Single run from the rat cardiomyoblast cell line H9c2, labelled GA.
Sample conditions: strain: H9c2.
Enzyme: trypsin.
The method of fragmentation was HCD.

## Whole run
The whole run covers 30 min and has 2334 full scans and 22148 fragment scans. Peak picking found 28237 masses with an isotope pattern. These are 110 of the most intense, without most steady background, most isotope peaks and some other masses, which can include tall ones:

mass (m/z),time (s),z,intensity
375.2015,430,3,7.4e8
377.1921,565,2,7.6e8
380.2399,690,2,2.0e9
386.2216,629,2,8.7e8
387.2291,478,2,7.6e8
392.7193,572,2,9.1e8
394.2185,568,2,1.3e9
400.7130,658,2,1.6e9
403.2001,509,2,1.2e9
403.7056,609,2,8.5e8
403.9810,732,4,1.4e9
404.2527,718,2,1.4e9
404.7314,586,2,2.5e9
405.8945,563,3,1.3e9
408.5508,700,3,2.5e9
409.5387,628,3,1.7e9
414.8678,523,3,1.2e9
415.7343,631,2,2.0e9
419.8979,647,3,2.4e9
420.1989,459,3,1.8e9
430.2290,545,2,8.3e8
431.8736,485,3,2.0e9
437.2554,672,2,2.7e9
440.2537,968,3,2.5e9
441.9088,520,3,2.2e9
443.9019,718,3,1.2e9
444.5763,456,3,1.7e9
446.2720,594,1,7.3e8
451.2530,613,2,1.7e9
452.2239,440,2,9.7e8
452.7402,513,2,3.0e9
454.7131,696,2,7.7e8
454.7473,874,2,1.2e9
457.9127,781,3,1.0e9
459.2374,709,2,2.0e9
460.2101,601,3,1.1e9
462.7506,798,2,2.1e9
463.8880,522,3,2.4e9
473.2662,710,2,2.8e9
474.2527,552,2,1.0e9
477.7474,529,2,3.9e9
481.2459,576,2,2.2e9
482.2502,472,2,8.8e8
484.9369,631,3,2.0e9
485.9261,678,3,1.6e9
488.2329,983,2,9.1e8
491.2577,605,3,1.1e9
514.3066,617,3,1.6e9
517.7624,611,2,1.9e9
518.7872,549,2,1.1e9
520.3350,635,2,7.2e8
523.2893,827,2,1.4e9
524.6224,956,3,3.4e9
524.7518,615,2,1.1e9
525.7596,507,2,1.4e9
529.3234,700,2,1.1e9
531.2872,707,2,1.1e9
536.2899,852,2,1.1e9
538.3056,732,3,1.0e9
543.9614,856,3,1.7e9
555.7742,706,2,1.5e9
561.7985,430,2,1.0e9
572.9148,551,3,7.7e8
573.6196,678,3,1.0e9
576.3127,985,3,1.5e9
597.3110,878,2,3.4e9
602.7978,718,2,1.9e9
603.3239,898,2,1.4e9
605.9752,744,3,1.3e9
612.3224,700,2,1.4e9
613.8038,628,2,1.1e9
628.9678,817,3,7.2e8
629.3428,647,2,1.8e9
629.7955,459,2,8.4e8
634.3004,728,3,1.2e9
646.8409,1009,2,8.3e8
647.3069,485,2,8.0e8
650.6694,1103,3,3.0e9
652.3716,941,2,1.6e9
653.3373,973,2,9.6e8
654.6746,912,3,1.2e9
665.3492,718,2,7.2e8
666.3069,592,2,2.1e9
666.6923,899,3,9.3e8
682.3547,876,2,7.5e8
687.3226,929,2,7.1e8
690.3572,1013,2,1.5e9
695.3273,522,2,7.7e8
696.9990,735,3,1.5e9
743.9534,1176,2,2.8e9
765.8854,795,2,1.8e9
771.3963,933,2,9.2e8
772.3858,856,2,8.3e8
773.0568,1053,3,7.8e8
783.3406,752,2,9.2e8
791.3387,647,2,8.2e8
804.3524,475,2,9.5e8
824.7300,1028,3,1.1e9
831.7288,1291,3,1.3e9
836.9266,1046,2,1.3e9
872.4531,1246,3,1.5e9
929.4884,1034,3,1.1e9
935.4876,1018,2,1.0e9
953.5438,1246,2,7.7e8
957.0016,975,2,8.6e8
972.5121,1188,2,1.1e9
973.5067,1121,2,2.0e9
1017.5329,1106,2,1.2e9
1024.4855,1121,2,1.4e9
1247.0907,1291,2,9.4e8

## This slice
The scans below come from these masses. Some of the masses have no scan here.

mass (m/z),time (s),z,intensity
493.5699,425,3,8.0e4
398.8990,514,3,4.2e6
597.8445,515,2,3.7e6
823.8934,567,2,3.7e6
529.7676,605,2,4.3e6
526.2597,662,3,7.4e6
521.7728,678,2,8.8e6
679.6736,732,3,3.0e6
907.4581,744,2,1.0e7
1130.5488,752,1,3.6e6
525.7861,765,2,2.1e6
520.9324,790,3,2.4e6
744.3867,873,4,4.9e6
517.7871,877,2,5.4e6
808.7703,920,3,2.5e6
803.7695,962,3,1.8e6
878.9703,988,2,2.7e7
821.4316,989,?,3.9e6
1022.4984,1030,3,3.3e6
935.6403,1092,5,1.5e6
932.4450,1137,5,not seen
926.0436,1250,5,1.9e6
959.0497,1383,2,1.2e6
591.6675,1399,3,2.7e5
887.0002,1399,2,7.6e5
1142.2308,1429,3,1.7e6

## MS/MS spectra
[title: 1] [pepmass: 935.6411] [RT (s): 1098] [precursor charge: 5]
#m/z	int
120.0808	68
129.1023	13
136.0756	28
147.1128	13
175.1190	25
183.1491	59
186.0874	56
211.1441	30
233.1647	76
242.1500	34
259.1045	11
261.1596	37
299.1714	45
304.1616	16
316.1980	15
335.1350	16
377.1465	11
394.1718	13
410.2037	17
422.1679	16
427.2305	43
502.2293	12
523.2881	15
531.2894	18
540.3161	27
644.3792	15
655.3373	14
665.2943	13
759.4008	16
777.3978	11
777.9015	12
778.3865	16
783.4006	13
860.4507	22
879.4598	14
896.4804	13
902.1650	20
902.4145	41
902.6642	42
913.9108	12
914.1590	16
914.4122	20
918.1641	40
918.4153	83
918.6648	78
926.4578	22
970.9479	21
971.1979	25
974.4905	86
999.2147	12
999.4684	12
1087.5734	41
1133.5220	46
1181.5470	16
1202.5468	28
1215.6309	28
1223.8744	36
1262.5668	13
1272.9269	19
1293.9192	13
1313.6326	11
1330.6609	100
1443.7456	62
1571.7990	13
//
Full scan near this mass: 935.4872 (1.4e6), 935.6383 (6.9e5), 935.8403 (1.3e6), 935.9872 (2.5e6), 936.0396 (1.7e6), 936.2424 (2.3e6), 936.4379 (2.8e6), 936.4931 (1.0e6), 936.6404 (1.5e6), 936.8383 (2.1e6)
Marked peaks: immonium F 120.0808, y1-H2O 129.1023, immonium Y 136.0756, y1 147.1128, a2 233.1647, internal SNG 259.1045, b2 261.1596, internal NGY 335.1350, internal DNF 377.1465, internal SNGY 422.1679, b5-NH3 502.2293, b6-NH3 665.2943, b7-H2O 777.3978, y19^2 1133.5220, y31^3 1223.8744, y33^3 1293.9192
Top candidate: FLSNGYIPIP(ox)GQQDKDNFQETM(diox)EAMHIMGFSHEEILSMLK, very weak

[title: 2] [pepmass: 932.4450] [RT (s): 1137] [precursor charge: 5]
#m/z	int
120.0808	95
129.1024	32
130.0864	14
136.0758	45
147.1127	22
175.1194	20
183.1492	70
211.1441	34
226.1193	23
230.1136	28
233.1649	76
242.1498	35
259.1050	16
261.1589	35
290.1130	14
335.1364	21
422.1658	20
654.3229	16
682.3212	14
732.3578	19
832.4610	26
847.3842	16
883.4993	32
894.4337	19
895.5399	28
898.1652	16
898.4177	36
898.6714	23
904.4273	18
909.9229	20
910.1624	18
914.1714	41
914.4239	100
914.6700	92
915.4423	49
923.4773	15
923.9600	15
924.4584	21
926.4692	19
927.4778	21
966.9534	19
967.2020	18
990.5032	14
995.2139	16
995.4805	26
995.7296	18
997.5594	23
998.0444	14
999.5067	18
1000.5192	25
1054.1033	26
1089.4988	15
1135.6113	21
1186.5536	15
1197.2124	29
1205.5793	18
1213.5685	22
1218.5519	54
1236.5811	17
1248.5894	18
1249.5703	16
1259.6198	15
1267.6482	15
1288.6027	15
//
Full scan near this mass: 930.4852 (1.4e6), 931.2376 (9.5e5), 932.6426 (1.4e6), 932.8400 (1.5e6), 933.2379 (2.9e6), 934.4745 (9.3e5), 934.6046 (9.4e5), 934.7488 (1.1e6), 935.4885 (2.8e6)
Marked peaks: immonium F 120.0808, y1-H2O 129.1024, y1-NH3 130.0864, immonium Y 136.0758, y1 147.1127, a2 233.1649, internal SNG 259.1050, b2 261.1589, internal NGY 335.1364, internal SNGY 422.1658, a6 654.3229, b6 682.3212, y15^2 894.4337, y17^2 995.4805, y31^3 1218.5519, y21^2 1248.5894, y33^3 1288.6027
Top candidate: FLSNGYIPIPGQQDKDNFQETM(ox)EAMHIM(ox)GFSHEEILSMLK, very weak or FLSNGYIPIPGQQDKDNFQETM(ox)EAMHIMGFSHEEILSM(ox)LK, very weak or FLSNGYIPIPGQQDKDNFQETM(ox)EAM(ox)HIMGFSHEEILSMLK, very weak

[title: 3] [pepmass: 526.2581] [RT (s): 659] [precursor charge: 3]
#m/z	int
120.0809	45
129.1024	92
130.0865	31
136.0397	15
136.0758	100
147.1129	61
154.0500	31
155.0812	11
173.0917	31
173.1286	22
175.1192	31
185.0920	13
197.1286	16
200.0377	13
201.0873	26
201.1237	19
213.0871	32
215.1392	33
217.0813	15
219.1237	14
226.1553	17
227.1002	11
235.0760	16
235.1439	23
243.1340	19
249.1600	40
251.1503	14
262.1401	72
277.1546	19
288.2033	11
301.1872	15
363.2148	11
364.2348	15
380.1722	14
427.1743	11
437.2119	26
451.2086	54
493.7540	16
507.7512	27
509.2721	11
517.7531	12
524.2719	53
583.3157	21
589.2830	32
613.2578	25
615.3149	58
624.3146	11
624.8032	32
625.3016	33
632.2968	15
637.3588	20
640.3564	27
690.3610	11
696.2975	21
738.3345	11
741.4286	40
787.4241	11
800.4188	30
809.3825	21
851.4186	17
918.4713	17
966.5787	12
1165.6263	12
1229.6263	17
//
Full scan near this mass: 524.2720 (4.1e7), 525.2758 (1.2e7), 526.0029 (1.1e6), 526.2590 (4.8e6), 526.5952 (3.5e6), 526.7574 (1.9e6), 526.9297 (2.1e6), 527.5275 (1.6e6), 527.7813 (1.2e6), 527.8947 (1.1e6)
Marked peaks: y1-H2O 129.1024, y1-NH3 130.0865, y1 147.1129, a2 173.1286, b2 201.1237, y2-H2O 226.1553, y3 301.1872, y9^2 509.2721, y11-CH4SO^2 583.3157, y11^2 615.3149, y6 690.3610, y8 918.4713, y11-CH4SO 1165.6263, y11 1229.6263
Top candidate: ISM(ox)PDVDLNM(ox)KGPK, strong

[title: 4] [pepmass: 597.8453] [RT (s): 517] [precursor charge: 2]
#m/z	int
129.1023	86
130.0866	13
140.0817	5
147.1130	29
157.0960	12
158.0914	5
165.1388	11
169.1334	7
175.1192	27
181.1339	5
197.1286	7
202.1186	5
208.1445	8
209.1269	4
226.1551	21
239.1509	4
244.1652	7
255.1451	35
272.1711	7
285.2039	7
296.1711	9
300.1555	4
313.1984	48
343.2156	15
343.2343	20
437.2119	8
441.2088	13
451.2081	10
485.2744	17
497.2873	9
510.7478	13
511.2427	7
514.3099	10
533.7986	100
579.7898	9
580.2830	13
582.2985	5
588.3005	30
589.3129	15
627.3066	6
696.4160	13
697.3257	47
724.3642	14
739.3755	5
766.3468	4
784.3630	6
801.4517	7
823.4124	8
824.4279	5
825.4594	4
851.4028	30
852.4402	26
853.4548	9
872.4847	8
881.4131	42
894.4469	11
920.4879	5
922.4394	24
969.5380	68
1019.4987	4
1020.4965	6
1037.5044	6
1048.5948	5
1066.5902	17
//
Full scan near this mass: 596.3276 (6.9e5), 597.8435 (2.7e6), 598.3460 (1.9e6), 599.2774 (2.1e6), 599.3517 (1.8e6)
Marked peaks: y1-H2O 129.1023, y1-NH3 130.0866, y1 147.1130, b2-H2O 208.1445, b2-NH3 209.1269, b2 226.1551, y3 343.2343, y10^2 485.2744, y11^2 533.7986, b8 739.3755, y8 801.4517, y9 872.4847, y10 969.5380, y11 1066.5902
Top candidate: KPPASSNGLPVK, very strong

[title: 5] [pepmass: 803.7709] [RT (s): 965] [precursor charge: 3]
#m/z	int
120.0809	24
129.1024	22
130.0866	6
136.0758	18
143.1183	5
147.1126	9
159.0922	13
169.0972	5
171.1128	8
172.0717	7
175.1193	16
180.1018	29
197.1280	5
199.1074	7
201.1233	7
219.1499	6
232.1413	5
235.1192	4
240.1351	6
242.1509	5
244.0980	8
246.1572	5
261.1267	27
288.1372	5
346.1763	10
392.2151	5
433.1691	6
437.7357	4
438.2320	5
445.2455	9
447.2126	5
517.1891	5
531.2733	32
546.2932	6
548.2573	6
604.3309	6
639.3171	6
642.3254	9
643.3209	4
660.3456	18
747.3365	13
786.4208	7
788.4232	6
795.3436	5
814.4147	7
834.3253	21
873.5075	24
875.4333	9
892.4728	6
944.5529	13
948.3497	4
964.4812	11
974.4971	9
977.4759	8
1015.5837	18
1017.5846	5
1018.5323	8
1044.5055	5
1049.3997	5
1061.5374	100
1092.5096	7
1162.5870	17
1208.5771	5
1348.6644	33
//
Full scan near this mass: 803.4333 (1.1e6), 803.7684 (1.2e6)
Marked peaks: y1-H2O 129.1024, y1-NH3 130.0866, y1 147.1126, y4 392.2151, b9-H2O^2 437.7357, b9-NH3^2 438.2320, b13-NH3^2 639.3171, y9 873.5075, b9 892.4728, y10 944.5529, y11 1015.5837
Top candidate: QMKPPAPAAISDSVAAPASLLSTGK as its M+1 isotope, strong

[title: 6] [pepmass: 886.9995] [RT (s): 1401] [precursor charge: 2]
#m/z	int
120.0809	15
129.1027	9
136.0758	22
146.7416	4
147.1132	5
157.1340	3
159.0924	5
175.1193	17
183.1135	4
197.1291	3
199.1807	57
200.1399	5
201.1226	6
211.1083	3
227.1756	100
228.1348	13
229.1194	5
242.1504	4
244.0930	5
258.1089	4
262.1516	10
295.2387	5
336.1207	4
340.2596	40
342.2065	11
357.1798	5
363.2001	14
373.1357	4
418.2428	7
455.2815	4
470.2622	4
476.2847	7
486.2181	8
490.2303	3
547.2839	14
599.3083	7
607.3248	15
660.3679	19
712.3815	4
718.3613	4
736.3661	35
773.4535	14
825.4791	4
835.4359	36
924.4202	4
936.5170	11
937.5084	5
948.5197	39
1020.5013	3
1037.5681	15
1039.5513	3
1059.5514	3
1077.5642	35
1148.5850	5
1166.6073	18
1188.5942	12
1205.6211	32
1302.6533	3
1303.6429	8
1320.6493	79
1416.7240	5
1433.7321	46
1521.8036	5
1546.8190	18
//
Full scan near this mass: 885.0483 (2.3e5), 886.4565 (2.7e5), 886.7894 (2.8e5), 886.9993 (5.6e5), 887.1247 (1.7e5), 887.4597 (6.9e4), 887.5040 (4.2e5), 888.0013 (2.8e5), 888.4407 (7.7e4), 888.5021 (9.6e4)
Marked peaks: y1 175.1193, a2 199.1807, internal LD-CO 201.1226, b2 227.1756, internal LD 229.1194, internal DQ 244.0930, internal QE 258.1089, y2 262.1516, b3 340.2596, internal LDQ 357.1798, y3 363.2001, internal DQE 373.1357, internal LLDQ 470.2622, y4 476.2847, internal LDQE 486.2181, y5 607.3248, y6-H2O 718.3613, y6 736.3661, b7 825.4791, y7 835.4359, y8 948.5197, y9-H2O 1059.5514, y9 1077.5642, y10-NH3 1188.5942, y10 1205.6211, y11 1320.6493, y12 1433.7321, y13 1546.8190
Top candidate: LLLLDQELVEMLTSR, very strong

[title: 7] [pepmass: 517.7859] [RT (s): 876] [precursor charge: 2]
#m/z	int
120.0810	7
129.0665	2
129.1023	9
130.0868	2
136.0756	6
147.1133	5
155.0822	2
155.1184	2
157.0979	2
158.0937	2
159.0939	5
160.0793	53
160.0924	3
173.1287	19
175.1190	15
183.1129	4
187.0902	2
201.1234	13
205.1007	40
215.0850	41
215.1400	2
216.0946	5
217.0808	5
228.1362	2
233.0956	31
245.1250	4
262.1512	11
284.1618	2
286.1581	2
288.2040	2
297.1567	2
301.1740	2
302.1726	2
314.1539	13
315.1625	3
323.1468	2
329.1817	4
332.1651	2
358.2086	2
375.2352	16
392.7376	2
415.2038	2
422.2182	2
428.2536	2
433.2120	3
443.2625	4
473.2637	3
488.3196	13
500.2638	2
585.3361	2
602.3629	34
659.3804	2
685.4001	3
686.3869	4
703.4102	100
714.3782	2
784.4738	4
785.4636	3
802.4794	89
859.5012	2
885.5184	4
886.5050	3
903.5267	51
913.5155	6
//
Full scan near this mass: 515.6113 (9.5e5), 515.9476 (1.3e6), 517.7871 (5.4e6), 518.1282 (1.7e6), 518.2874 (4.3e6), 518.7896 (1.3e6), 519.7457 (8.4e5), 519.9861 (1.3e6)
Marked peaks: y1-NH3 158.0937, internal TV-CO 173.1287, y1 175.1190, internal TV-H2O 183.1129, internal TV 201.1234, a2 205.1007, b2-H2O 215.0850, internal NL 228.1362, b2 233.0956, y2-NH3 245.1250, y2 262.1512, internal TVT-H2O 284.1618, internal TVT 302.1726, b3-H2O 314.1539, internal TNL 329.1817, b3 332.1651, y3-NH3 358.2086, y3 375.2352, y7-H2O^2 392.7376, b4-H2O 415.2038, internal VTNL 428.2536, b4 433.2120, y8-H2O^2 443.2625, y4 488.3196, y5-NH3 585.3361, y5 602.3629, y6-H2O 685.4001, y6-NH3 686.3869, y6 703.4102, y7-H2O 784.4738, y7 802.4794, y8-H2O 885.5184, y8-NH3 886.5050, y8 903.5267
Top candidate: MTVTNLLSR, very strong

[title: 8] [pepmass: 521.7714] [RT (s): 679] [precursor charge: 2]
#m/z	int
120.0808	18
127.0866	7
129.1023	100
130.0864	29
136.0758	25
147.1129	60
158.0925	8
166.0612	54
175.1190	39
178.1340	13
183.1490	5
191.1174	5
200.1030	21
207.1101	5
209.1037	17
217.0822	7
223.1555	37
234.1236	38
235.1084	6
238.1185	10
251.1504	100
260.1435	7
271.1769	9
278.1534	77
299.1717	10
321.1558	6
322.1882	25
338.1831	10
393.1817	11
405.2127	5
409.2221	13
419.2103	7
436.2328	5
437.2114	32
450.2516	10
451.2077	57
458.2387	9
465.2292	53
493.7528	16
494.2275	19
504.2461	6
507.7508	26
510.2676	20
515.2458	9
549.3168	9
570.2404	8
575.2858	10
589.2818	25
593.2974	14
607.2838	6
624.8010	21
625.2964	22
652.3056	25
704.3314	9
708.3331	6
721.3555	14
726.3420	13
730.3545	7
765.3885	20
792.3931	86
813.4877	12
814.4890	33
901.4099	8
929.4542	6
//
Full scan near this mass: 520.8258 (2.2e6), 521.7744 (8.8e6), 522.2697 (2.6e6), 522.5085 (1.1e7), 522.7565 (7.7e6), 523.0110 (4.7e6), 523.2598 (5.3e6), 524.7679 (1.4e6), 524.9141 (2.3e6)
Marked peaks: y1-H2O 129.1023, y1-NH3 130.0864, y1 147.1129, internal AQ 200.1030, internal HA 209.1037, internal TD 217.0822, a2 223.1555, b2 251.1504, y2-H2O 260.1435, y2 278.1534, internal AQV 299.1717, b3 322.1882, y3 393.1817, internal HAQV 436.2328, b4 450.2516, y8^2 465.2292, y4 494.2275, b5 549.3168, y5-H2O 575.2858, y5 593.2974, y6-NH3 704.3314, y6 721.3555, b7 765.3885, y7 792.3931, y8 929.4542
Top candidate: LHAQVTDMK, very strong

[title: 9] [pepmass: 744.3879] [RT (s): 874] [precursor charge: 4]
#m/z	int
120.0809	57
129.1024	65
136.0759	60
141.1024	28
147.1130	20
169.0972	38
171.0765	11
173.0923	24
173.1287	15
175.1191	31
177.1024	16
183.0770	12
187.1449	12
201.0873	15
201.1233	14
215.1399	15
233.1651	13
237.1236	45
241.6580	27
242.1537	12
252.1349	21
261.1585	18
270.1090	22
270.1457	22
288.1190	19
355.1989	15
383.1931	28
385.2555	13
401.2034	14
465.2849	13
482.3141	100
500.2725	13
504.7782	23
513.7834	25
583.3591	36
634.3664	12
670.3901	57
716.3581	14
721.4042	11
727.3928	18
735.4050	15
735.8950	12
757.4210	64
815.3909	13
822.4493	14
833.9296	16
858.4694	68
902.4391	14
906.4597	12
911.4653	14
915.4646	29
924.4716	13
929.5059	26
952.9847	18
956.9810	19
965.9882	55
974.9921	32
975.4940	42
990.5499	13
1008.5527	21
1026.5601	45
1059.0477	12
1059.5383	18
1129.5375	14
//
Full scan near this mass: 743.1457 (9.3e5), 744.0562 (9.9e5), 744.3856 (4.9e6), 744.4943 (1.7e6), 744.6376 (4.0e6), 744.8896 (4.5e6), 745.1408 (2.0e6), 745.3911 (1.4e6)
Marked peaks: immonium Y 136.0759, internal PA-CO 141.1024, internal PA 169.0972, a2 173.0923, internal SI-CO 173.1287, y1 175.1191, b2-H2O 183.0770, b2 201.0873, internal SI 201.1233, y4^2 241.6580, internal TPA-H2O 252.1349, b3-H2O 270.1090, internal TPA 270.1457, b3 288.1190, b4-H2O 383.1931, y3 385.2555, b4 401.2034, y4-NH3 465.2849, y4 482.3141, b5 500.2725, y10-H2O^2 504.7782, y10^2 513.7834, y5 583.3591, y6 670.3901, y7 757.4210, b17-H2O^2 833.9296, y8 858.4694, b18-H2O^2 915.4646, b18^2 924.4716, y9 929.5059, b19-H2O^2 965.9882, b19^2 974.9921, b19^2 13C 975.4940, y10-H2O 1008.5527, y10 1026.5601, b21^2 1059.0477
Top candidate: EASIVVSVLHSPHSGPSYTPATSSTPPIR, very strong

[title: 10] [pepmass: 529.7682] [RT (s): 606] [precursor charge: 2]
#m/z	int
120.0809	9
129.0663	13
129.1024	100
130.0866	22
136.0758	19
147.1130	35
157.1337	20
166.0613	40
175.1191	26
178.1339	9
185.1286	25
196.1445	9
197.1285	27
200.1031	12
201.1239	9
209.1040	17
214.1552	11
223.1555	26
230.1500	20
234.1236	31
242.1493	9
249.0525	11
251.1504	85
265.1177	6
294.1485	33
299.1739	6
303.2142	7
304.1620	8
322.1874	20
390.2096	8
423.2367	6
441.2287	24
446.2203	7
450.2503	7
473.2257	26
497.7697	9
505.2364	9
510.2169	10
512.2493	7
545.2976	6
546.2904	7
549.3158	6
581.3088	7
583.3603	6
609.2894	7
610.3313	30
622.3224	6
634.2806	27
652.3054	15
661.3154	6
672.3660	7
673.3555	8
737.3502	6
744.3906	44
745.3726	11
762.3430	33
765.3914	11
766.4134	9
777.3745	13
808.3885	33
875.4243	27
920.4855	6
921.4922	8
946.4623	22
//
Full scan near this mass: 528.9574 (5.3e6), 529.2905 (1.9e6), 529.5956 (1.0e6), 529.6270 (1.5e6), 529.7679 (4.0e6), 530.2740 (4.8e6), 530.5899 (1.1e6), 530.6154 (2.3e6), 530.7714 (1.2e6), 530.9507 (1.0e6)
Relative to scan 8, the neutral mass is about 15.99 Da heavier. The peaks in common include that scan's b2, b3, b4, b5, b7 and y1. Moved by the same mass, divided by the ion's charge: scan 8's y2 to 294.1485, y5 to 609.2894, y6 to 737.3502, y7 to 808.3885, y8^2 to 473.2257.
Marked peaks: y1-H2O 129.1024, y1-NH3 130.0866, y1 147.1130, a2 223.1555, y2-CH4SO 230.1500, b2 251.1504, y2 294.1485, internal AQV 299.1739, b3 322.1874, y8-CH4SO^2 441.2287, b4 450.2503, y8^2 473.2257, prec-CH4SO^2 497.7697, y5-CH4SO 545.2976, b5 549.3158, y5 609.2894, y6-CH4SO 673.3555, y6 737.3502, y7-CH4SO 744.3906, b7 765.3914, y7 808.3885
Top candidate: LHAQVTDM(ox)K, very strong

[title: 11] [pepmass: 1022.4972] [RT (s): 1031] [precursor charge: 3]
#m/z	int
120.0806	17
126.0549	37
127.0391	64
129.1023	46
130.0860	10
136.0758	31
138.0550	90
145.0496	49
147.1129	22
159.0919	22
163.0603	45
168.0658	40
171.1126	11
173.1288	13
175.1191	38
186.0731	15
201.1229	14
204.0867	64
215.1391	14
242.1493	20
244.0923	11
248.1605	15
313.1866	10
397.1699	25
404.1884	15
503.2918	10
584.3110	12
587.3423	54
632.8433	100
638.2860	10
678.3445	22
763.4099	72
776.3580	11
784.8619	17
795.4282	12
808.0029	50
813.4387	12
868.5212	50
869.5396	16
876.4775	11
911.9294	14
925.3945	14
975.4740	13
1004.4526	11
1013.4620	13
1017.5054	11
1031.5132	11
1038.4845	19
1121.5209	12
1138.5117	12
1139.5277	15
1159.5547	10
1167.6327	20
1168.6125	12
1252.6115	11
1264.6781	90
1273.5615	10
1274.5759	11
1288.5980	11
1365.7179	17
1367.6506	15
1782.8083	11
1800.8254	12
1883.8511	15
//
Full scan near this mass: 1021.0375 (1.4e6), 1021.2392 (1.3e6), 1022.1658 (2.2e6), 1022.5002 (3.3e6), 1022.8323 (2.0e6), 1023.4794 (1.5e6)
Marked peaks: y1-H2O 129.1023, y1-NH3 130.0860, y1 147.1129, y2 248.1605, b4-NH3 397.1699, y11^2 584.3110, y5 587.3423, y12^2 632.8433, b6 638.2860, b15-NH3^2 776.3580, b15^2 784.8619, y8 868.5212, b9 925.3945, b10 1038.4845, b11-H2O 1121.5209, b22-H2O^2 1138.5117, b11 1139.5277, y11 1167.6327, b12 1252.6115, y12 1264.6781, y13 1365.7179, b13 1367.6506, b17-H2O 1782.8083, b17 1800.8254
Top candidate: NADLHSGTELTLDNSMTPPSDPALPLETK as its M+1 isotope, very strong

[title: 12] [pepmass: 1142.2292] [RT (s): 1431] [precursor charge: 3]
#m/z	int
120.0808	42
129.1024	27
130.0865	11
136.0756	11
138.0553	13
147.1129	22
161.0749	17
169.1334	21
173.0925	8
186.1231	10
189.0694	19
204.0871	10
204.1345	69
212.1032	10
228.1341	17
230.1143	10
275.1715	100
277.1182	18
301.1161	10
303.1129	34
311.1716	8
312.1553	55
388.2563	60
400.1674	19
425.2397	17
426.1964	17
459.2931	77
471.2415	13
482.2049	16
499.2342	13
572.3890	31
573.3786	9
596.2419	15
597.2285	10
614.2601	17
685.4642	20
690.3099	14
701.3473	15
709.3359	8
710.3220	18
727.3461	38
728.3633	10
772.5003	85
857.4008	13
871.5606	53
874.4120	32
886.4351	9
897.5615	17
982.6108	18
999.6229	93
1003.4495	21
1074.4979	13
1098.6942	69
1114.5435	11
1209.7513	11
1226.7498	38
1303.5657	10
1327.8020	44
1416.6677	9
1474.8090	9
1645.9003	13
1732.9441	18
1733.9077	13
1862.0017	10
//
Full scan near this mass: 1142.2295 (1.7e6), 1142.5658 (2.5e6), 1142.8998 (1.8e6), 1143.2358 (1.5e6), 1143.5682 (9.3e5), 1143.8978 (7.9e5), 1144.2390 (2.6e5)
Marked peaks: immonium F 120.0808, y1-H2O 129.1024, y1-NH3 130.0865, y1 147.1129, a2 161.0749, y2-H2O 186.1231, b2 189.0694, y2 204.1345, internal NP 212.1032, internal QV 228.1341, internal TQ 230.1143, y3 275.1715, internal FE 277.1182, internal AND 301.1161, b3 303.1129, internal NPV 311.1716, internal PVD 312.1553, y4 388.2563, b4 400.1674, internal PVDL 425.2397, internal NPVD 426.1964, y5 459.2931, a5 471.2415, b5-NH3 482.2049, b5 499.2342, b6-H2O 596.2419, b6-NH3 597.2285, b6 614.2601, y7 685.4642, internal PVDLFE 701.3473, b7-H2O 709.3359, b7-NH3 710.3220, b7 727.3461, y8 772.5003, b8-NH3 857.4008, y9 871.5606, b8 874.4120, y10-NH3 982.6108, y10 999.6229, b9 1003.4495, b10 1074.4979, y11 1098.6942, y12 1226.7498, b12 1303.5657, y13 1327.8020, b13 1416.6677, y16 1645.9003, y17 1732.9441, y18 1862.0017
Top candidate: GMNPVDLFEANDLFESGNM(ox)TQVQVSLLALAGK, very strong

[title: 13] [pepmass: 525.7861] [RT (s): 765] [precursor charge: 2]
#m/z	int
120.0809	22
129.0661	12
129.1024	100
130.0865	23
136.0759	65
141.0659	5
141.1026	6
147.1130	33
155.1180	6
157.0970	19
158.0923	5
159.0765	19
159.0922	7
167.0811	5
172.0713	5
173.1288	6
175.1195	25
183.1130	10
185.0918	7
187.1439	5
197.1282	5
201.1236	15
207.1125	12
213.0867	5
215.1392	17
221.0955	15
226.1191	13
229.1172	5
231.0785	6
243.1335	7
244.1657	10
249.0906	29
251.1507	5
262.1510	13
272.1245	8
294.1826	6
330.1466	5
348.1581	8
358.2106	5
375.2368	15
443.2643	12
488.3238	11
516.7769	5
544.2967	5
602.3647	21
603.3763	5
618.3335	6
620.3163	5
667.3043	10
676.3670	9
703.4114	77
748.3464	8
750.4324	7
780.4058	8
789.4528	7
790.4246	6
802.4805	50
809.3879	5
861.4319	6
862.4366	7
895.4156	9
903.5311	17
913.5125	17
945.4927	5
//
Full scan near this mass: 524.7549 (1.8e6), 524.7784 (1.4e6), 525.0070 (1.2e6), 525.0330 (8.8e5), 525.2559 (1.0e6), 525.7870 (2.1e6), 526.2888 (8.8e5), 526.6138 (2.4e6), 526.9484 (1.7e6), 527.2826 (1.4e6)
Compared with scan 7, this peptide measures about 16.00 Da heavier. Recurring here: that scan's y1, y2, y3, y4, y5, y6, y7 and y8. Moved by the same mass: that scan's b2 to 249.0906, b3 to 348.1581.
Marked peaks: y1-NH3 158.0923, y1 175.1195, b2-CH4SO 185.0918, a2 221.0955, b2-H2O 231.0785, b2 249.0906, y2 262.1510, b3-H2O 330.1466, b3 348.1581, y3-NH3 358.2106, y3 375.2368, y8-H2O^2 443.2643, y4 488.3238, prec-H2O^2 516.7769, y5 602.3647, y6 703.4114, y7 802.4805, y8 903.5311
Top candidate: M(ox)TVTNLLSR, very strong

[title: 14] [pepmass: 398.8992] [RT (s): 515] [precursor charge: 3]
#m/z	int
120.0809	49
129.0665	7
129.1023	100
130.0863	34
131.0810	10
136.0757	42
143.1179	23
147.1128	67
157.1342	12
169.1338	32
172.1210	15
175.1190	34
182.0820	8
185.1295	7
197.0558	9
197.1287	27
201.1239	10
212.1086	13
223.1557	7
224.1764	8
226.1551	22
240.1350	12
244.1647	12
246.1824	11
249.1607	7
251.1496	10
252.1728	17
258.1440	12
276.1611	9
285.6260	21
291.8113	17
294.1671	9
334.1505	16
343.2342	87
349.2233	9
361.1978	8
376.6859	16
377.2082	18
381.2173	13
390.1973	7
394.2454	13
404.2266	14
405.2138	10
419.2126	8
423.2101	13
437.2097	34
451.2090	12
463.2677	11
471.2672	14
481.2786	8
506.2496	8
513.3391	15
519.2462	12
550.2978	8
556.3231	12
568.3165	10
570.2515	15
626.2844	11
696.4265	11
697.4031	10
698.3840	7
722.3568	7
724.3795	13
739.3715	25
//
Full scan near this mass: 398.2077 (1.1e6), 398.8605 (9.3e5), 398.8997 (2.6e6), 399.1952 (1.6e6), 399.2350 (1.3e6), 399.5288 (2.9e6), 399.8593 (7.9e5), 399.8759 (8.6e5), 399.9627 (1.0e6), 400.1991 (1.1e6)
Same neutral mass as scan 4, at another charge and at about the same time. Shared peaks include scan 4's b2, b8, y1 and y3.
Marked peaks: y1-H2O 129.1023, y1-NH3 130.0863, y1 147.1128, y3^2 172.1210, b2 226.1551, y2 246.1824, y3 343.2342, b4 394.2454, b5-H2O 463.2677, b5 481.2786, y5 513.3391, b6-H2O 550.2978, b8 739.3715
Top candidate: KPPASSNGLPVK, very strong

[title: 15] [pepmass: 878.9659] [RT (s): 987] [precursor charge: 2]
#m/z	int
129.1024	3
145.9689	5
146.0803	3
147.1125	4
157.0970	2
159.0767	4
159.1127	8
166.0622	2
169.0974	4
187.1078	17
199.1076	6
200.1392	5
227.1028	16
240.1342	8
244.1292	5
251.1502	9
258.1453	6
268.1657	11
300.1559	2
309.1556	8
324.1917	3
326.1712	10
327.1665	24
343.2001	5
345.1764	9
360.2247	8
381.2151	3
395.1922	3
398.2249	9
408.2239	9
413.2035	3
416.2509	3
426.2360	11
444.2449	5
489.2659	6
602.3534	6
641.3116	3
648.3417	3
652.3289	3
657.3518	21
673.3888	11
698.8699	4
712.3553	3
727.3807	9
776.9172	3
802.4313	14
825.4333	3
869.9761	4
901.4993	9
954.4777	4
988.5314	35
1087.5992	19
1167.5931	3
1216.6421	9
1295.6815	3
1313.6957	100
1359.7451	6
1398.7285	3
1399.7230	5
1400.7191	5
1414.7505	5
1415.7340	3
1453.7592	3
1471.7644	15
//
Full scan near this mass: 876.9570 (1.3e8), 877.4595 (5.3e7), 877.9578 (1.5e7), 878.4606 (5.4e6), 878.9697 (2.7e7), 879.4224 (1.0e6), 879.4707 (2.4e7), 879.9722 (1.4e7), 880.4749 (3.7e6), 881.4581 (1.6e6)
Marked peaks: y1-H2O 129.1024, y1 147.1125, internal VG 157.0970, internal GT 159.0767, a2 159.1127, b2-H2O 169.0974, b2 187.1078, internal TP 199.1076, internal PE 227.1028, internal VGT-H2O 240.1342, internal SVG 244.1292, internal VGT 258.1453, b3-H2O 268.1657, internal VEA 300.1559, internal PEV 326.1712, b4 343.2001, internal SVGT 345.1764, y4 360.2247, internal PEVS 413.2035, a5 416.2509, b5-H2O 426.2360, b5 444.2449, y5 489.2659, y6 602.3534, internal PEVSVE 641.3116, y13-H2O^2 648.3417, b7-H2O 652.3289, y13^2 657.3518, y7 673.3888, y14-H2O^2 698.8699, y15-H2O^2 727.3807, y16-H2O^2 776.9172, y8 802.4313, y9 901.4993, y10 988.5314, y11 1087.5992, y12 1216.6421, y13-H2O 1295.6815, y13 1313.6957, y14 1414.7505, y15-H2O 1453.7592, y15 1471.7644
Top candidate: VSVGTPEVSVEALEGGVK, very strong

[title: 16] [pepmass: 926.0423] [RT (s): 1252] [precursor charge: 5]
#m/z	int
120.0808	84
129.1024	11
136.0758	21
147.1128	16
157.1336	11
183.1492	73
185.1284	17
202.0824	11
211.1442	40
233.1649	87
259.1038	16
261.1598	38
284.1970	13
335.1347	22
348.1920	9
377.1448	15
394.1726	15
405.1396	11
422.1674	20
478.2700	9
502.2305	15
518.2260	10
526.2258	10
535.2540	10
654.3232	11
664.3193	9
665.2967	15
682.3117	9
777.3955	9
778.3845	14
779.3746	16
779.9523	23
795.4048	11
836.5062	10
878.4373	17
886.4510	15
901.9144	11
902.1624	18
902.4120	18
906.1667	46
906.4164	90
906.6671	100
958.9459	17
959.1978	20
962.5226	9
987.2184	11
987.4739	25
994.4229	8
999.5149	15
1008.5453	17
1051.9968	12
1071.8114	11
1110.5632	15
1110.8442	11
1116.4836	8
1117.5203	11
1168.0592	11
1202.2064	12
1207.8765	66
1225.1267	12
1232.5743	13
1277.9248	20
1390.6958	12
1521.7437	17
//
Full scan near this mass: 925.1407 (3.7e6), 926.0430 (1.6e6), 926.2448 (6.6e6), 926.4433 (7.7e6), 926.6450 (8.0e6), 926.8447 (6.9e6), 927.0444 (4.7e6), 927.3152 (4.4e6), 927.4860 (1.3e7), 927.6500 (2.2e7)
Marked peaks: immonium F 120.0808, y1-H2O 129.1024, immonium Y 136.0758, y1 147.1128, internal IP-CO 183.1492, internal SN 202.0824, internal IP 211.1442, a2 233.1649, internal SNG 259.1038, b2 261.1598, internal NGY 335.1347, b3 348.1920, internal DNF 377.1448, internal SNGY 422.1674, y4 478.2700, b5-NH3 502.2305, internal PGQQD 526.2258, a6 654.3232, b6-H2O 664.3193, b6-NH3 665.2967, b6 682.3117, b7-H2O 777.3955, b7-NH3 778.3845, b7 795.4048, b16-H2O^2 878.4373, y15^2 886.4510, y8 962.5226, y17^2 987.4739, y18^2 1051.9968, y19^2 1117.5203, y20^2 1168.0592, y31^3 1207.8765, y21^2 1232.5743, y33^3 1277.9248, y12 1390.6958, y13 1521.7437
Top candidate: FLSNGYIPIPGQQDKDNFQETMEAMHIMGFSHEEILSMLK, strong

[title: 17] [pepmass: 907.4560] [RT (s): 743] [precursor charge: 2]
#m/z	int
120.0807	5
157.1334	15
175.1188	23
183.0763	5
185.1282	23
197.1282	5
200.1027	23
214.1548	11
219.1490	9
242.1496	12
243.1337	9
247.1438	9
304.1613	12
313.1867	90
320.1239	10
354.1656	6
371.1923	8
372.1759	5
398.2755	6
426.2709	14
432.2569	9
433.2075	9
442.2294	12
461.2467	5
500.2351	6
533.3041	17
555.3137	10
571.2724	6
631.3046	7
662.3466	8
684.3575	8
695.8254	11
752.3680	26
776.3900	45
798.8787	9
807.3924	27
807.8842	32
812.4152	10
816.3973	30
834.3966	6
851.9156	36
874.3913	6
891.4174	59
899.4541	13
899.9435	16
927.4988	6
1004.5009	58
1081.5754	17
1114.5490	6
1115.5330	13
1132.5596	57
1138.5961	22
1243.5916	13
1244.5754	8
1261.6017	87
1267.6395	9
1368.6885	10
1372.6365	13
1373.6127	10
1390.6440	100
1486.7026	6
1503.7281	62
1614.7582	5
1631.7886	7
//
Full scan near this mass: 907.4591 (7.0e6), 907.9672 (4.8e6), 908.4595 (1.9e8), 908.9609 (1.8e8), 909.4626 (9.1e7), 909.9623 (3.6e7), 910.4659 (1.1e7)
Marked peaks: immonium F 120.0807, y1 175.1188, a2 219.1490, b2 247.1438, y4 461.2467, y8 927.4988, y10 1081.5754, y11 1138.5961, y12 1267.6395, y13 1368.6885
Top candidate: FVAQTEGPGPQLQAQSR, strong

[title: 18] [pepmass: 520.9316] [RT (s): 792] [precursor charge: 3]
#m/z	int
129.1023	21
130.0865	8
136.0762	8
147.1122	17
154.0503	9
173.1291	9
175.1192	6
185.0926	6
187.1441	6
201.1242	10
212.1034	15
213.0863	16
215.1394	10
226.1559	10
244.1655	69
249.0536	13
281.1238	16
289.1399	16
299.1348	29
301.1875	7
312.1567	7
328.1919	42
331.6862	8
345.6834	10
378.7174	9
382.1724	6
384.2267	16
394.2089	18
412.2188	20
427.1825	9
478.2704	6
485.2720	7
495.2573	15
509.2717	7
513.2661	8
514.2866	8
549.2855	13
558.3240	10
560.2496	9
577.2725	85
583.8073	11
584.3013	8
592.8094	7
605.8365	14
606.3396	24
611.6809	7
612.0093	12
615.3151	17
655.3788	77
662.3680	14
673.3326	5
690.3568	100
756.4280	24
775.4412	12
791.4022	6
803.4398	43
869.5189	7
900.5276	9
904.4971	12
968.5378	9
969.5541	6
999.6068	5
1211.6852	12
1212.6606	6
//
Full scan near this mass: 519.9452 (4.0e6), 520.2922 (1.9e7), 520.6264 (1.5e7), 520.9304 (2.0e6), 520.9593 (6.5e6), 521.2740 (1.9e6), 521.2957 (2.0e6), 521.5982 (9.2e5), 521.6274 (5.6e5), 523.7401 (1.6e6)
Relative to scan 3, this peptide measures about 15.98 Da lighter. Shared peaks include that scan's b2, y1, y3, y6, y9^2 and y11^2.
Marked peaks: y1-H2O 129.1023, y1-NH3 130.0865, y1 147.1122, a2 173.1291, b2 201.1242, y2-H2O 226.1559, y2 244.1655, y3 301.1875, internal PDV 312.1567, y6^2 345.6834, internal PDVD 427.1825, y9^2 509.2717, y11^2 615.3151, y6-NH3 673.3326, y6 690.3568, y7 803.4398
Top candidate: ISMPDVDLNM(ox)KGPK, very strong

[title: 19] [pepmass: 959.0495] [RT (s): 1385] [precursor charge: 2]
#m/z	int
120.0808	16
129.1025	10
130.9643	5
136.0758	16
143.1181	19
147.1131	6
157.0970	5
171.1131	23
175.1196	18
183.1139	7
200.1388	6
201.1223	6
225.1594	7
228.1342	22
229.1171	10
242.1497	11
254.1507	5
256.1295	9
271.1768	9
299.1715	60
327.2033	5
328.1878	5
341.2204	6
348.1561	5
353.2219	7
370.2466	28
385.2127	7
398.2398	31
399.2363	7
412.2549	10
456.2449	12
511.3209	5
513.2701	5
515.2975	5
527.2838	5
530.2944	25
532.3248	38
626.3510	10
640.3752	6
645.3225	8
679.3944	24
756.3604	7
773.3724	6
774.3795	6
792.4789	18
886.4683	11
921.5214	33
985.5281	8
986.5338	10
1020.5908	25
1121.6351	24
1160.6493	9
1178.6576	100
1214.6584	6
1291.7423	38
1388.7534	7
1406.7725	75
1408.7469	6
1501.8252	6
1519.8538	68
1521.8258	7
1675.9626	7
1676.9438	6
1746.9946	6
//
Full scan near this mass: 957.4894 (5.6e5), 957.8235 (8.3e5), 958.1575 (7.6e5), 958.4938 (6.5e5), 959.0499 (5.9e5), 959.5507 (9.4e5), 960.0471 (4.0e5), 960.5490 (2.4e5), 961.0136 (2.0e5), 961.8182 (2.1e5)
Marked peaks: immonium F 120.0808, internal GV-CO 129.1025, a2 143.1181, internal GV 157.0970, b2 171.1131, y1 175.1196, internal TV-H2O 183.1139, internal TV 201.1223, internal VAG 228.1342, internal ID 229.1171, b3 242.1497, a4 271.1768, b4 299.1715, internal VAGV 327.2033, internal VID 328.1878, internal AGVI 341.2204, a5 370.2466, b5 398.2398, b6 511.3209, y4-NH3 515.2975, y4 532.3248, b7 626.3510, y5 679.3944, y6 792.4789, y7 921.5214, y8 1020.5908, y9 1121.6351, y10-H2O 1160.6493, y10 1178.6576, y11 1291.7423, y12-H2O 1388.7534, y12 1406.7725, y13 1519.8538, y16 1746.9946
Top candidate: AVAGVIDLGTVEIFPIFR, very strong
Probable second peptide in the scan: TTYFEIFTAGAGIGEVEVVIQDPTGQK, charge 3, m/z 957.49; its peaks: y1 147.1131, y5 530.2944, y6 645.3225, y8 886.4683, y9 985.5281

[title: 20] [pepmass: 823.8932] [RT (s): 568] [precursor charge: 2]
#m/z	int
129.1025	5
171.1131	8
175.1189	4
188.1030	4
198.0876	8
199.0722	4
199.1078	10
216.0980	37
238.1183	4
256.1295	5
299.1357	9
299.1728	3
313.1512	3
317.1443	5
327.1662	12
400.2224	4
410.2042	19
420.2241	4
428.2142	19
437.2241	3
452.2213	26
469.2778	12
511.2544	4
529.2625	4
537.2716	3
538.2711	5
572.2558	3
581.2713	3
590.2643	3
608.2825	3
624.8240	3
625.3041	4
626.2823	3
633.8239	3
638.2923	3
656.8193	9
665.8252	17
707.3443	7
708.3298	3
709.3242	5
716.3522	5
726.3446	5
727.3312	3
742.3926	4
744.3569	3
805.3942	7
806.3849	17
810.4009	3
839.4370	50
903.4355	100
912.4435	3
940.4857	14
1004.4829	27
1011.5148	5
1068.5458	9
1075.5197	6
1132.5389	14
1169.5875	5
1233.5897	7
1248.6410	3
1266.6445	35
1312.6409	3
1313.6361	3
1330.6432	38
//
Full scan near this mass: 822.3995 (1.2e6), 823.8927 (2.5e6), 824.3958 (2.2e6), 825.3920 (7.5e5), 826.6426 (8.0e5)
Marked peaks: internal TP-CO 171.1131, y1 175.1189, a2 188.1030, b2-H2O 198.0876, b2-NH3 199.0722, internal TP 199.1078, b2 216.0980, internal PTG-H2O 238.1183, internal PTG 256.1295, b3-H2O 299.1357, b3 317.1443, internal PTGA 327.1662, y9-CH4SO^2 420.2241, internal PTGAT 428.2142, y9^2 452.2213, y11-H2O^2 529.2625, y5 581.2713, b7-NH3 626.2823, y14-CH4SO^2 633.8239, y6 638.2923, y14-H2O^2 656.8193, y14^2 665.8252, y15-H2O^2 707.3443, y7 709.3242, y15^2 716.3522, b8-H2O 726.3446, b8-NH3 727.3312, b8 744.3569, y8 806.3849, y9-CH4SO 839.4370, y9 903.4355, y10-CH4SO 940.4857, y10 1004.4829, y12-CH4SO 1068.5458, y11 1075.5197, y12 1132.5389, y13-CH4SO 1169.5875, y13 1233.5897, y14-CH4SO 1266.6445, y14-H2O 1312.6409, y14-H2O 13C 1313.6361, y14 1330.6432
Top candidate: NTTPTGATPPAGM(ox)ASTR, very strong

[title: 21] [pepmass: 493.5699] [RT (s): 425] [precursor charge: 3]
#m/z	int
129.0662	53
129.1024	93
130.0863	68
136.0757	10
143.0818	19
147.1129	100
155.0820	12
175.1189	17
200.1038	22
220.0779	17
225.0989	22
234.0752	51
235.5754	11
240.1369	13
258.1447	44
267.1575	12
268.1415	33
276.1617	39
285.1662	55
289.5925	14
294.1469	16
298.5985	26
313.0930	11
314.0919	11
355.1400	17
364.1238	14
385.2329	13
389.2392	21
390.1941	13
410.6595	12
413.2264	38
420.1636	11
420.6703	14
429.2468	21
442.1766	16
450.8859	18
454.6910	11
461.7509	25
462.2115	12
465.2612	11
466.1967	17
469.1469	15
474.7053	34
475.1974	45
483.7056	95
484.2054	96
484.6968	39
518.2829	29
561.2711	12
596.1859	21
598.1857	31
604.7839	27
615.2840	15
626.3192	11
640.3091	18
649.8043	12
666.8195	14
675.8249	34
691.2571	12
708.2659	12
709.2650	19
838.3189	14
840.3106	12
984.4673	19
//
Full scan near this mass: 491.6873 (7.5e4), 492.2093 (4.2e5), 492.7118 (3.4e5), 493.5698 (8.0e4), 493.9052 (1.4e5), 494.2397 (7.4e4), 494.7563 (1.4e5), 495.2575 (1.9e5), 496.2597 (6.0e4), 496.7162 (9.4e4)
Marked peaks: b2 129.0662, y1-H2O 129.1024, y1-NH3 130.0863, y1 147.1129, b3 200.1038, y2-H2O 258.1447, y3 390.1941, y12^3 450.8859, y9^2 561.2711, y10^2 604.7839, y5 626.3192, y11^2 640.3091, y12-H2O^2 666.8195, y12^2 675.8249, y8 984.4673
Top candidate: GAAASHTQEHVNEK, very strong

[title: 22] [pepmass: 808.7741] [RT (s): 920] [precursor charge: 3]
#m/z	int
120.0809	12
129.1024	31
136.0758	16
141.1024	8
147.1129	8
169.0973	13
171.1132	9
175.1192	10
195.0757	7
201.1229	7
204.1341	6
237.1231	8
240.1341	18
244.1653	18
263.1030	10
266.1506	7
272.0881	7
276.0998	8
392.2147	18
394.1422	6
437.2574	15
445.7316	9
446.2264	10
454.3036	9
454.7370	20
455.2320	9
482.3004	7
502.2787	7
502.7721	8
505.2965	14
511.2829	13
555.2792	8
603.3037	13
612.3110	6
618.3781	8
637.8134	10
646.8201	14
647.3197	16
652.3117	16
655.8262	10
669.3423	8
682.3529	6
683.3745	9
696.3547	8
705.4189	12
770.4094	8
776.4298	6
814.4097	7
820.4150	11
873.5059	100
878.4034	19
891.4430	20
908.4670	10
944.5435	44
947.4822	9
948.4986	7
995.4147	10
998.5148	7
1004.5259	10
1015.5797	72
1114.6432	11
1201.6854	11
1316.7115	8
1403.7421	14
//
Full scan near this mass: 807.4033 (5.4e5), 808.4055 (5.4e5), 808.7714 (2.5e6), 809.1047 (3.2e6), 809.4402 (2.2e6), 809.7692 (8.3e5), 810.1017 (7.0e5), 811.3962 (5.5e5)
Marked peaks: y1-H2O 129.1024, internal PA-CO 141.1024, y1 147.1129, internal PA 169.0973, internal VA 171.1132, internal IS 201.1229, y2 204.1341, internal APA 240.1341, internal PPA 266.1506, b2 276.0998, y4 392.2147, y9^2 437.2574, b9-H2O^2 445.7316, b9-NH3^2 446.2264, b9^2 454.7370, internal PASLL 482.3004, b10-H2O^2 502.2787, b10-NH3^2 502.7721, y5 505.2965, b10^2 511.2829, internal PAAISD 555.2792, b12-H2O^2 603.3037, b12^2 612.3110, y6 618.3781, b13-H2O^2 646.8201, b13-NH3^2 647.3197, b6-NH3 652.3117, b13^2 655.8262, b6 669.3423, b14-H2O^2 696.3547, y7 705.4189, b8-NH3 820.4150, y9 873.5059, b9-NH3 891.4430, b9 908.4670, y10 944.5435, b10-NH3 1004.5259, y11 1015.5797, y12 1114.6432, y13 1201.6854, y14 1316.7115, y15 1403.7421
Top candidate: QM(ox)KPPAPAAISDSVAAPASLLSTGK, strong

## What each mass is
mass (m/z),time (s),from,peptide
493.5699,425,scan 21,GAAASHTQEHVNEK
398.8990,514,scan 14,KPPASSNGLPVK
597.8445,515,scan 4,KPPASSNGLPVK
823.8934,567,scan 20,NTTPTGATPPAGM(ox)ASTR
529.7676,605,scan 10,LHAQVTDM(ox)K
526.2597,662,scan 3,ISM(ox)PDVDLNM(ox)KGPK
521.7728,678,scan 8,LHAQVTDMK
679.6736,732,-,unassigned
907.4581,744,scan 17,FVAQTEGPGPQLQAQSR
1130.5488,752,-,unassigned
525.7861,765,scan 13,M(ox)TVTNLLSR
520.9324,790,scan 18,ISMPDVDLNM(ox)KGPK
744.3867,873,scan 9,EASIVVSVLHSPHSGPSYTPATSSTPPIR
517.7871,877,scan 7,MTVTNLLSR
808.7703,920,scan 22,QM(ox)KPPAPAAISDSVAAPASLLSTGK
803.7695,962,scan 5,QMKPPAPAAISDSVAAPASLLSTGK as its M+1 isotope
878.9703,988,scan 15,VSVGTPEVSVEALEGGVK
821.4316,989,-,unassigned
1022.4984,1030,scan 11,NADLHSGTELTLDNSMTPPSDPALPLETK as its M+1 isotope
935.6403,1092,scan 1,FLSNGYIPIP(ox)GQQDKDNFQETM(diox)EAMHIMGFSHEEILSMLK (only a guess)
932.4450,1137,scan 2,FLSNGYIPIPGQQDKDNFQETM(ox)EAMHIM(ox)GFSHEEILSMLK (only a guess)
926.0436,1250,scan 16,FLSNGYIPIPGQQDKDNFQETMEAMHIMGFSHEEILSMLK
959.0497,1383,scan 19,AVAGVIDLGTVEIFPIFR
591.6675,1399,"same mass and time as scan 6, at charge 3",LLLLDQELVEMLTSR
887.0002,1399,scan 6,LLLLDQELVEMLTSR
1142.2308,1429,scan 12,GMNPVDLFEANDLFESGNM(ox)TQVQVSLLALAGK